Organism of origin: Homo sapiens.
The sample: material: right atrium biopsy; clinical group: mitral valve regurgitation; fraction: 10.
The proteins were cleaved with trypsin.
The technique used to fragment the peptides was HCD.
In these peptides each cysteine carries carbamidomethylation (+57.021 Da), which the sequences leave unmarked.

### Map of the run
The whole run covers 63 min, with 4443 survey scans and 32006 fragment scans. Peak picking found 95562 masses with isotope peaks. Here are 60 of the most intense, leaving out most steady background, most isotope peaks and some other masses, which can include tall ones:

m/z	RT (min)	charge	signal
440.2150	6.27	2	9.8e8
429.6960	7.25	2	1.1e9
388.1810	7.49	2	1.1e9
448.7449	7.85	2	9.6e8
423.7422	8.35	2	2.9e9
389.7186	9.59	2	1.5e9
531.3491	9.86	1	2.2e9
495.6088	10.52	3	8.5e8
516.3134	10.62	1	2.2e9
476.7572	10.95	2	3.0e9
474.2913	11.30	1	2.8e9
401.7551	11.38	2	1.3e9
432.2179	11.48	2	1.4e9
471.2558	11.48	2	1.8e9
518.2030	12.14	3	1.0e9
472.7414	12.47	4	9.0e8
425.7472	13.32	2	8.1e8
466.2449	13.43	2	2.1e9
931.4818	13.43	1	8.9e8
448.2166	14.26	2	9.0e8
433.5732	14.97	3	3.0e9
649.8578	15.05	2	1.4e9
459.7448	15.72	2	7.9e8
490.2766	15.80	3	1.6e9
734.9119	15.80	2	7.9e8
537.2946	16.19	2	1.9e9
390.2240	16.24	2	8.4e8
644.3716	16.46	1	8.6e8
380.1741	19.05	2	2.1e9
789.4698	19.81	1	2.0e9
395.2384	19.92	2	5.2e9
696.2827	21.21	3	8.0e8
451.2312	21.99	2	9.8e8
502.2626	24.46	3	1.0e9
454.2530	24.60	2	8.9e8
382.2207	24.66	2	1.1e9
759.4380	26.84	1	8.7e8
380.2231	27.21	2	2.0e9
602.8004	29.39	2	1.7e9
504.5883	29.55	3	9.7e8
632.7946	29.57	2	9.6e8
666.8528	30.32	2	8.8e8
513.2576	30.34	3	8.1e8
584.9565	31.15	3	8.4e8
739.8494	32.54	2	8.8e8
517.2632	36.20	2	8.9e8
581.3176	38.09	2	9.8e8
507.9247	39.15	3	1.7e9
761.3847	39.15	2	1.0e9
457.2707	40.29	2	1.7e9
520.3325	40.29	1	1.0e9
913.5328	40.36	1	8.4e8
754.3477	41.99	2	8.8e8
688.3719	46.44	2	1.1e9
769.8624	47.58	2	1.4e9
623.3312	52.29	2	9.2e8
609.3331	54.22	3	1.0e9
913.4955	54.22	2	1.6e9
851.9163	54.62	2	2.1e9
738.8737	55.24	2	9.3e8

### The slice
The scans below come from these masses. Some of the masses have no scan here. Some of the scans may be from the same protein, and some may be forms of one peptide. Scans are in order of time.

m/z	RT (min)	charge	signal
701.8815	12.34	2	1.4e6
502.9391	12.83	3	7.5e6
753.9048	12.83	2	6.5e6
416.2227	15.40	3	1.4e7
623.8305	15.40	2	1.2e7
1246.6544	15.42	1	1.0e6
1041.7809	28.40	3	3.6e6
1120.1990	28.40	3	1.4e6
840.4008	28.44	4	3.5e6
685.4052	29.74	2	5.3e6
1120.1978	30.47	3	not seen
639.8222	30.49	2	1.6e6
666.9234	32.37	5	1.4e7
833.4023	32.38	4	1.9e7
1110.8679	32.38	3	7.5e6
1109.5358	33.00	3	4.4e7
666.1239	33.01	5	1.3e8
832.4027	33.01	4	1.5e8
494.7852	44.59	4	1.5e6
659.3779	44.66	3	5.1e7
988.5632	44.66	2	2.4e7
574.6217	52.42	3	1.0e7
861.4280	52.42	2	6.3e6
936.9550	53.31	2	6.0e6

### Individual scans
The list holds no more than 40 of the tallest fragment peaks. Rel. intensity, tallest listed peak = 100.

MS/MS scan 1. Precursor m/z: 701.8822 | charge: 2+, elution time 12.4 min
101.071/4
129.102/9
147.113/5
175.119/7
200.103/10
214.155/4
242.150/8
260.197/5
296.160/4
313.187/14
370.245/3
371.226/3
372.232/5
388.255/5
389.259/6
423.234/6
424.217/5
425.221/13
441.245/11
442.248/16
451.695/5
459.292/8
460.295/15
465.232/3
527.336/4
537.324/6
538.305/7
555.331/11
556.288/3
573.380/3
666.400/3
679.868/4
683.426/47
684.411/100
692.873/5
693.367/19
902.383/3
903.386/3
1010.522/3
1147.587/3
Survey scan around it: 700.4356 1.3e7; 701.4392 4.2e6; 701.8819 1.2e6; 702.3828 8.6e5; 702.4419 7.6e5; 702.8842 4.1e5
Ion assignments: y1 at 175.119, y9 at 1010.522, y10 at 1147.587, b8(2+) at 465.232, y7-NH3(2+) at 425.221, b10-H2O(2+) at 556.288, precursor-H2O(2+) at 692.873, precursor-NH3(2+) at 693.367, imm(Q) at 101.071
Rank 1: RVHSGTYQVTVR, 0.90
Source protein: Myosin-binding protein C, cardiac-type (MYBPC3, Q14896)

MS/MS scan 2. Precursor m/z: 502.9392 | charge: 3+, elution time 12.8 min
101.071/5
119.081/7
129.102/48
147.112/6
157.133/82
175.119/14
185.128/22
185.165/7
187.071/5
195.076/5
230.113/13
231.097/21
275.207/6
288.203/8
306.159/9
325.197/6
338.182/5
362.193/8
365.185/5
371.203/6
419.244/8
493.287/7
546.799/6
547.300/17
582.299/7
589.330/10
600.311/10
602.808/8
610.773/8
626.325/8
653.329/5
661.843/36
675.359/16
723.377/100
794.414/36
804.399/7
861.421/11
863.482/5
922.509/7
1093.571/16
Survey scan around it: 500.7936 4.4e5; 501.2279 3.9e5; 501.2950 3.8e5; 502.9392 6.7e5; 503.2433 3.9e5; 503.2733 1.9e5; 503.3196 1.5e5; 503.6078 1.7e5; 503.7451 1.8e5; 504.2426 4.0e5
Ion assignments: y2 at 231.097, y6 at 626.325, y7 at 723.377, y7(2+) at 362.193, y8 at 794.414, y9 at 922.509, y11 at 1093.571, y13(2+) at 661.843, b2 at 185.128, y12-NH3(2+) at 602.808, y13-NH3(2+) at 653.329, a2 at 157.133, TQ internal at 230.113, PAR internal at 325.197, GNKA internal at 371.203, PARPA internal at 493.287, imm(Q) at 101.071
Rank 1: AITQGNKAPARPAPD, 0.99
Source protein: Myosin-binding protein C, cardiac-type (MYBPC3, Q14896)

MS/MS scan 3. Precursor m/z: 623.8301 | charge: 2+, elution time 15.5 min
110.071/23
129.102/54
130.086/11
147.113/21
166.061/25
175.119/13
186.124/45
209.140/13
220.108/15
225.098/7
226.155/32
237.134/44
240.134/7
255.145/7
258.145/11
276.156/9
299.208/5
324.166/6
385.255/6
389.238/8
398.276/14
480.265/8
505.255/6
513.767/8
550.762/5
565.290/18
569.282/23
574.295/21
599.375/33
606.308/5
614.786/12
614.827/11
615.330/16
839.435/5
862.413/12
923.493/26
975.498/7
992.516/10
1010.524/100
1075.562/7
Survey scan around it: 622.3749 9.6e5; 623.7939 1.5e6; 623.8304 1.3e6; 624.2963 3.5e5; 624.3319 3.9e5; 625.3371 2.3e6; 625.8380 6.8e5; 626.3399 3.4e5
Ion assignments: y1 at 175.119, y8 at 923.493, y9 at 1010.524, y10(2+) at 574.295, b2 at 237.134, b3 at 324.166, y9-H2O at 992.516, y10-H2O(2+) at 565.290, a2 at 209.140, precursor-H2O(2+) at 614.827, HS internal at 225.098, imm(H) at 110.071, precursor-H2O(2+) M+1 at 615.330
Rank 1: VHSGTYQVTVR, 0.90
Source protein: Myosin-binding protein C, cardiac-type (MYBPC3, Q14896)

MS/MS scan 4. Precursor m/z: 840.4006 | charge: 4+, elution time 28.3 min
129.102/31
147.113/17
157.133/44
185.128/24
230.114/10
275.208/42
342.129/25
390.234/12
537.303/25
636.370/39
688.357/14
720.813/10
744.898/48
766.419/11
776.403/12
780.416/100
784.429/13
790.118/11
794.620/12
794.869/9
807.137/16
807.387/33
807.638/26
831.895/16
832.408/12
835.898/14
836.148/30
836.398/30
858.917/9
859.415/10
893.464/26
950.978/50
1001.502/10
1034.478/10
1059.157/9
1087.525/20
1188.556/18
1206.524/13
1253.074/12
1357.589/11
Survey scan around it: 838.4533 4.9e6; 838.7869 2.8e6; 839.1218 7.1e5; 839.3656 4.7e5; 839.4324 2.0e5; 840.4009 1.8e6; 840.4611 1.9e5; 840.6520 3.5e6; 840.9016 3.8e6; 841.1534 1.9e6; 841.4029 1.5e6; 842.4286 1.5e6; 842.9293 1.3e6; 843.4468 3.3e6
Ion assignments: y1 at 147.113, y2 at 275.208, y3 at 390.234, y4 at 537.303, y5 at 636.370, y11 at 1357.589, b2 at 185.128, b8 at 784.429, b15(2+) at 744.898, b16(2+) at 780.416, b18(2+) at 893.464, b19(2+) at 950.978, b20(2+) at 1001.502, b22(2+) at 1087.525, b24(2+) at 1188.556, b25(2+) at 1253.074, y1-H2O at 129.102, y12-H2O(2+) at 720.813, b8-H2O at 766.419, a2 at 157.133, precursor-H2O(4+) at 835.898, precursor-NH3(4+) at 836.148, TQ internal at 230.114, PED internal at 342.129, precursor-NH3(4+) M+1 at 836.398
Rank 1: AITQGNKAPARPAPDAPEDTGDSDEW[+31.9898]VFDKK, 0.90
Source protein: Myosin-binding protein C, cardiac-type (MYBPC3, Q14896)

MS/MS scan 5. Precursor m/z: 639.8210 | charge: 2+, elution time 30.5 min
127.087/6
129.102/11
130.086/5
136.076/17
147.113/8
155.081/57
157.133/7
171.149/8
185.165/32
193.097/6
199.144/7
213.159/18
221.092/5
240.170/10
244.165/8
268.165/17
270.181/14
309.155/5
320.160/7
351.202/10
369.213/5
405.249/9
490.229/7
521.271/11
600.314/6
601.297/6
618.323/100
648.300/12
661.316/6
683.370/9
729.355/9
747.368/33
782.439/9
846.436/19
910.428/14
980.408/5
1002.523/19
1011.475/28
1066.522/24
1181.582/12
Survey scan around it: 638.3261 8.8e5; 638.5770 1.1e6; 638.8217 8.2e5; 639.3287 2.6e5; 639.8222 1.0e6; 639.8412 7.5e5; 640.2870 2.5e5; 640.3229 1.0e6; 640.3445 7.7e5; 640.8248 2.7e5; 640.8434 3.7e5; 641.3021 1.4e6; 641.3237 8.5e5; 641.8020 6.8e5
Ion assignments: y1 at 147.113, y4 at 521.271, y5 at 618.323, y6 at 747.368, y7 at 910.428, y8 at 1011.475, y10 at 1181.582, b2 at 155.081, b3 at 268.165, b4 at 369.213, b6 at 661.316, y1-H2O at 129.102, y1-NH3 at 130.086, y5-NH3 at 601.297, y6-H2O at 729.355, b4-H2O at 351.202, a2 at 127.087, a3 at 240.170, PPN internal at 309.155, imm(Y) at 136.076
Rank 1: PGITYEPPNYK, 0.99
Source protein: Myosin-binding protein C, cardiac-type (MYBPC3, Q14896)

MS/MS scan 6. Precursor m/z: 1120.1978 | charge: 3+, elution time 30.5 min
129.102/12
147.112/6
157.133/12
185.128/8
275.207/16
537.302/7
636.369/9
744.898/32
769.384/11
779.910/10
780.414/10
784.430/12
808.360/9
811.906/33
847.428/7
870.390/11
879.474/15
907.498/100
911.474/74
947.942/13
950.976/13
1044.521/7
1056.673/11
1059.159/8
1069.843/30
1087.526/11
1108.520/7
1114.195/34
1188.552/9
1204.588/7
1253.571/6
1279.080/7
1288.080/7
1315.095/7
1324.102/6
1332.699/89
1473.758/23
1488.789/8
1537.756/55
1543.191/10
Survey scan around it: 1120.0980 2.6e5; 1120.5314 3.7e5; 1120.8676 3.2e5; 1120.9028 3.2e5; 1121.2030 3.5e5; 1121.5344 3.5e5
Ion assignments: y1 at 147.112, y2 at 275.207, y4 at 537.302, y5 at 636.369, y23(2+) at 1288.080, b2 at 185.128, b8 at 784.430, b15 at 1488.789, b15(2+) at 744.898, b16(2+) at 780.414, b19(2+) at 950.976, b22(2+) at 1087.526, b24(2+) at 1188.552, y1-H2O at 129.102, y23-H2O(2+) at 1279.080, y24-NH3(2+) at 1315.095, a2 at 157.133, precursor-H2O(3+) at 1114.195
Rank 1: AITQGNKAPARPAPDAPEDTGDSDEW[+31.9898]VFDKK, 0.40
Source protein: Myosin-binding protein C, cardiac-type (MYBPC3, Q14896), if the peptide is right

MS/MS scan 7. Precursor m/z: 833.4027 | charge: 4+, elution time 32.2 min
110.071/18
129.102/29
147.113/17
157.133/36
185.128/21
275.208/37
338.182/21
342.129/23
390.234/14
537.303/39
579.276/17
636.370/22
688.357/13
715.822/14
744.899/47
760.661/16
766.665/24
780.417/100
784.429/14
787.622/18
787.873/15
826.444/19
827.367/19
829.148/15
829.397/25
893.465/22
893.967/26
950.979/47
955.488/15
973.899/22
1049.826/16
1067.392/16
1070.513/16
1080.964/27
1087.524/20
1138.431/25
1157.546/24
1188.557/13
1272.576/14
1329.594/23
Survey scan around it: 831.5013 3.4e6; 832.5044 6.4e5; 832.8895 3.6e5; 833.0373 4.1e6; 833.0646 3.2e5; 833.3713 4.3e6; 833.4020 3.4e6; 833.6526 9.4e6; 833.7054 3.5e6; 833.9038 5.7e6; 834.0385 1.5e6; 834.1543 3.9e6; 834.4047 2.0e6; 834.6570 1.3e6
Compared with scan 4, the neutral mass is about 27.99 Da lighter. Shared peaks include that scan's b19(2+), b22(2+), b24(2+), y1, y2, y3, y4 and y5. Moved by the same mass: scan 4's y11 to 1329.594.
Ion assignments: y1 at 147.113, y2 at 275.208, y3 at 390.234, y4 at 537.303, y5 at 636.370, y6 at 826.444, y7 at 955.488, y8 at 1070.513, y9 at 1157.546, y9(2+) at 579.276, y10 at 1272.576, y11 at 1329.594, y12(2+) at 715.822, b2 at 185.128, b8 at 784.429, b15(2+) at 744.899, b16(2+) at 780.417, b18(2+) at 893.465, b19(2+) at 950.979, b22(2+) at 1087.524, b24(2+) at 1188.557, y1-H2O at 129.102, a2 at 157.133, precursor-NH3(4+) at 829.148, PED internal at 342.129, precursor-NH3(4+) M+1 at 829.397, b18(2+) M+1 at 893.967
Rank 1: AITQGNKAPARPAPDAPEDTGDSDEW[+3.9949]VFDKK, 0.90
Source protein: Myosin-binding protein C, cardiac-type (MYBPC3, Q14896)

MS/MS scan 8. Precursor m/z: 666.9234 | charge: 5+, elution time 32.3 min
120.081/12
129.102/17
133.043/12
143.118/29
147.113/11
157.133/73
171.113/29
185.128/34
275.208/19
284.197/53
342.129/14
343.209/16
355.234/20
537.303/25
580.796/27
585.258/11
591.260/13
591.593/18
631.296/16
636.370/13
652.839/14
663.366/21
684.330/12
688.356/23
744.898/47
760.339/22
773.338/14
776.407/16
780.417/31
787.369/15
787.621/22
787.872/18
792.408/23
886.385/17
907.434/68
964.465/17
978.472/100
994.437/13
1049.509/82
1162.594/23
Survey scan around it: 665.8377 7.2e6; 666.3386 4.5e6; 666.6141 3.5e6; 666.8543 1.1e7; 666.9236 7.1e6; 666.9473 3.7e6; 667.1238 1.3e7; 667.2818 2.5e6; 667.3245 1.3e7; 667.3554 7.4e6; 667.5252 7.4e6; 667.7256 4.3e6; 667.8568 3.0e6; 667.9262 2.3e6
Ion assignments: y1 at 147.113, y2 at 275.208, y4 at 537.303, y5 at 636.370, y13(2+) at 773.338, y15(2+) at 886.385, y15(3+) at 591.260, b2 at 185.128, b15(2+) at 744.898, b16(2+) at 780.417, y1-H2O at 129.102, a2 at 157.133, PED internal at 342.129, imm(F) at 120.081, y15(3+) M+1 at 591.593
Rank 1: AITQGNKAPARPAPDAPEDTGDSDEW[+3.9949]VFDKK, 0.35
Source protein: Myosin-binding protein C, cardiac-type (MYBPC3, Q14896), if the peptide is right

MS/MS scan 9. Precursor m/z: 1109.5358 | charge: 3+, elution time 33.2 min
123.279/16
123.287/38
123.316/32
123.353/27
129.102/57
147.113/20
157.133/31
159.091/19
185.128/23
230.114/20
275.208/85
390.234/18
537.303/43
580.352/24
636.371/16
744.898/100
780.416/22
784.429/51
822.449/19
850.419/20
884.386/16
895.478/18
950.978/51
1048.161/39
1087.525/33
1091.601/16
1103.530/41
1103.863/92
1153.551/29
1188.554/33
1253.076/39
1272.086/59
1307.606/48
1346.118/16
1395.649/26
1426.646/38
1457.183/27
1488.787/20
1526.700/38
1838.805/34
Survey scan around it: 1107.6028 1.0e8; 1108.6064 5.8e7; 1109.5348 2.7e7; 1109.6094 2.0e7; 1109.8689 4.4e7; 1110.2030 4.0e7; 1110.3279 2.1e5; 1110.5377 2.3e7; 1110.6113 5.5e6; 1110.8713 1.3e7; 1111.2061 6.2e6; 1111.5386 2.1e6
Relative to scan 7, the neutral mass is about 4.00 Da lighter. Shared peaks include scan 7's b19(2+), b22(2+), b24(2+), y1, y2, y3, y4 and y5. Moved by the same mass: that scan's y6 to 822.449, y9 to 1153.551.
Ion assignments: y1 at 147.113, y2 at 275.208, y3 at 390.234, y4 at 537.303, y5 at 636.371, y6 at 822.449, y9 at 1153.551, y12 at 1426.646, y15(2+) at 884.386, y16 at 1838.805, y23(2+) at 1272.086, y24(2+) at 1307.606, y27(2+) at 1457.183, y29(3+) at 1048.161, b2 at 185.128, b8 at 784.429, b15 at 1488.787, b15(2+) at 744.898, b16(2+) at 780.416, b19(2+) at 950.978, b22(2+) at 1087.525, b24(2+) at 1188.554, b25(2+) at 1253.076, b26(2+) at 1346.118, b27(2+) at 1395.649, b29(2+) at 1526.700, y1-H2O at 129.102, b11-NH3 at 1091.601, a2 at 157.133, precursor-H2O(3+) at 1103.530, precursor-NH3(3+) at 1103.863, TQ internal at 230.114, imm(W) at 159.091
Rank 1: AITQGNKAPARPAPDAPEDTGDSDEWVFDKK, 0.99
Source protein: Myosin-binding protein C, cardiac-type (MYBPC3, Q14896)

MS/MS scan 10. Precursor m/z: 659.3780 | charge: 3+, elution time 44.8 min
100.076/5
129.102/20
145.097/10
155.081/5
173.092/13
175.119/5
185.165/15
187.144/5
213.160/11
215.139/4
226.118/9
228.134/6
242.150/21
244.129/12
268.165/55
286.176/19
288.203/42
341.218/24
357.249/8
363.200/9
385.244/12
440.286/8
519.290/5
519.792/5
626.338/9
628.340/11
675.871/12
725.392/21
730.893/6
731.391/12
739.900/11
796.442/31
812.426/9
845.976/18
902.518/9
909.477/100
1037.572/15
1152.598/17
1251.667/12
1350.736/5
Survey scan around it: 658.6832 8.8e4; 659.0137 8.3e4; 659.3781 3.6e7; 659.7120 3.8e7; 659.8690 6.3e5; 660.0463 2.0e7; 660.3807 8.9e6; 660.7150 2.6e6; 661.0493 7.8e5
Ion assignments: y1 at 175.119, y2 at 288.203, y5 at 628.340, y6 at 725.392, y6(2+) at 363.200, y7 at 812.426, y8 at 909.477, y9 at 1037.572, y9(2+) at 519.290, y10 at 1152.598, y11 at 1251.667, y11(2+) at 626.338, y12 at 1350.736, y12(2+) at 675.871, y13(2+) at 739.900, y14(2+) at 796.442, y15(2+) at 845.976, y16(2+) at 902.518, b2 at 173.092, b3 at 286.176, b4 at 385.244, y13-H2O(2+) at 730.893, y13-NH3(2+) at 731.391, b2-H2O at 155.081, b3-H2O at 268.165, a2 at 145.097, a4 at 357.249, LV-CO internal at 185.165, TL-CO internal at 187.144, LV internal at 213.160, TL internal at 215.139, PQ internal at 226.118, QV internal at 228.134, LQ internal at 242.150, DK internal at 244.129, VLQ internal at 341.218, VLQV internal at 440.286, y9(2+) M+1 at 519.792
Rank 1: ATLVLQVVDKPSPPQDLR, 0.99
Source protein: Myosin-binding protein C, cardiac-type (MYBPC3, Q14896)

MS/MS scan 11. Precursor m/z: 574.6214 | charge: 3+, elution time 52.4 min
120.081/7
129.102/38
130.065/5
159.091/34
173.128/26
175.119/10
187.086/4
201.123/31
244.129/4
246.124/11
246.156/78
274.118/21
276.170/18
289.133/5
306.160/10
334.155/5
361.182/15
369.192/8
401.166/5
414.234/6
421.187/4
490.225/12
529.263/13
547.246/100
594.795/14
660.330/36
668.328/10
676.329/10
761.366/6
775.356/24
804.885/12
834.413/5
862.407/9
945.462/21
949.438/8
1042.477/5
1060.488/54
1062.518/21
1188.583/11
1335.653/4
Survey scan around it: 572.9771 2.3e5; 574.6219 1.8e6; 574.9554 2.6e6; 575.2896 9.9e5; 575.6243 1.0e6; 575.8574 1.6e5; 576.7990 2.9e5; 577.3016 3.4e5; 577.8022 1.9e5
Ion assignments: y1 at 175.119, y2 at 246.156, y3 at 361.182, y4 at 490.225, y5 at 547.246, y6 at 660.330, y7 at 775.356, y9 at 945.462, y10 at 1060.488, y11 at 1188.583, y11(2+) at 594.795, y12 at 1335.653, y12(2+) at 668.328, y13(2+) at 761.366, y14(2+) at 804.885, b2 at 201.123, b7 at 834.413, b9 at 1062.518, y10-H2O at 1042.477, b3-H2O at 369.192, a2 at 173.128, KN[+0.9840] internal at 244.129, SW-CO internal at 246.124, SW internal at 274.118, FK internal at 276.170, WF-CO internal at 306.160, WF internal at 334.155, N[+0.9840]GLD internal at 401.166, KN[+0.9840]GL internal at 414.234, SWF internal at 421.187, imm(F) at 120.081, imm(W) at 159.091
Rank 1: ISWFKN[+0.9840]GLDLGEDAR, 0.99
Source protein: Myosin-binding protein C, cardiac-type (MYBPC3, Q14896)

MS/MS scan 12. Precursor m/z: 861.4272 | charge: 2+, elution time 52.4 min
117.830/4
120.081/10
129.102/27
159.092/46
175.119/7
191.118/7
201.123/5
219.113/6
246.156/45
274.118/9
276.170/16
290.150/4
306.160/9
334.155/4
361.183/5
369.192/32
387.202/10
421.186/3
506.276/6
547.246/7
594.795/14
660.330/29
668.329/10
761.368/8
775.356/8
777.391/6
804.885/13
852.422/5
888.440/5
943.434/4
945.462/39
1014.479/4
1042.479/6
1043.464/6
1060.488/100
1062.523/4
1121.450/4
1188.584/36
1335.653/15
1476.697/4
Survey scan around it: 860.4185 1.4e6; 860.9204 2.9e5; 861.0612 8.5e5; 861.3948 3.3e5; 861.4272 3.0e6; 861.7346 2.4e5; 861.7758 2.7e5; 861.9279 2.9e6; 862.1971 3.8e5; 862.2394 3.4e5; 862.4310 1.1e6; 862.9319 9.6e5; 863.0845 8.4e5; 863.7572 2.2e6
The same neutral mass as scan 11, in a different charge state and at about the same time. Recurring here: that scan's y9, y10, y11, y11(2+), y12, y12(2+), y13(2+) and y14(2+).
Ion assignments: y1 at 175.119, y2 at 246.156, y3 at 361.183, y5 at 547.246, y6 at 660.330, y7 at 775.356, y8 at 888.440, y9 at 945.462, y10 at 1060.488, y11 at 1188.584, y11(2+) at 594.795, y12 at 1335.653, y12(2+) at 668.329, y13(2+) at 761.368, y14(2+) at 804.885, b2 at 201.123, b3 at 387.202, b6 at 777.391, b9 at 1062.523, b13 at 1476.697, y10-H2O at 1042.479, y10-NH3 at 1043.464, b3-H2O at 369.192, precursor-H2O(2+) at 852.422, SW internal at 274.118, FK internal at 276.170, WF-CO internal at 306.160, WF internal at 334.155, SWF internal at 421.186, imm(F) at 120.081, imm(W) at 159.092
Rank 1: ISWFKN[+0.9840]GLDLGEDAR, 0.99
Source protein: Myosin-binding protein C, cardiac-type (MYBPC3, Q14896)

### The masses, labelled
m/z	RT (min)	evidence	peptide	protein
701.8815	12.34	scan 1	RVHSGTYQVTVR	MYBPC3
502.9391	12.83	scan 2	AITQGNKAPARPAPD	MYBPC3
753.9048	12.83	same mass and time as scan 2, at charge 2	AITQGNKAPARPAPD	MYBPC3
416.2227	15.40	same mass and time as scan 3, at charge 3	VHSGTYQVTVR	MYBPC3
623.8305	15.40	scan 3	VHSGTYQVTVR	MYBPC3
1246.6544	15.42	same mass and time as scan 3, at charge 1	VHSGTYQVTVR	MYBPC3
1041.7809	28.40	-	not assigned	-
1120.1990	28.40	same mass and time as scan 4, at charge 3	AITQGNKAPARPAPDAPEDTGDSDEW[+31.9898]VFDKK	MYBPC3
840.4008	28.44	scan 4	AITQGNKAPARPAPDAPEDTGDSDEW[+31.9898]VFDKK	MYBPC3
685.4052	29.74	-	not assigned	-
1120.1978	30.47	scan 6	AITQGNKAPARPAPDAPEDTGDSDEW[+31.9898]VFDKK (only a guess)	MYBPC3, if the peptide is right
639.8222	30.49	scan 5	PGITYEPPNYK	MYBPC3
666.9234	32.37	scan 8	AITQGNKAPARPAPDAPEDTGDSDEW[+3.9949]VFDKK (only a guess)	MYBPC3, if the peptide is right
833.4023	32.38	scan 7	AITQGNKAPARPAPDAPEDTGDSDEW[+3.9949]VFDKK	MYBPC3
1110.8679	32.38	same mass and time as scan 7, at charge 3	AITQGNKAPARPAPDAPEDTGDSDEW[+3.9949]VFDKK	MYBPC3
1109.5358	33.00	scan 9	AITQGNKAPARPAPDAPEDTGDSDEWVFDKK	MYBPC3
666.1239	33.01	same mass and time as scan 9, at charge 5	AITQGNKAPARPAPDAPEDTGDSDEWVFDKK	MYBPC3
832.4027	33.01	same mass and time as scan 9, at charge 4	AITQGNKAPARPAPDAPEDTGDSDEWVFDKK	MYBPC3
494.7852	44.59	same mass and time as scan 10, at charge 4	ATLVLQVVDKPSPPQDLR	MYBPC3
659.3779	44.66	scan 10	ATLVLQVVDKPSPPQDLR	MYBPC3
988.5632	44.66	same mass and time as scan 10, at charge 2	ATLVLQVVDKPSPPQDLR	MYBPC3
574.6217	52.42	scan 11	ISWFKN[+0.9840]GLDLGEDAR	MYBPC3
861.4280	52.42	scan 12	ISWFKN[+0.9840]GLDLGEDAR	MYBPC3
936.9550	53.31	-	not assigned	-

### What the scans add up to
- Scans 1, 2, 3, 4, 5, 7, 9, 10, 11 and 12: 7 peptides of Myosin-binding protein C, cardiac-type (MYBPC3, Q14896). These scans cover residues 686-716, 1037-1048, 1056-1073, 1163-1173 and 1212-1226 of its 1274 residues. Scans 6 and 8 may belong here too.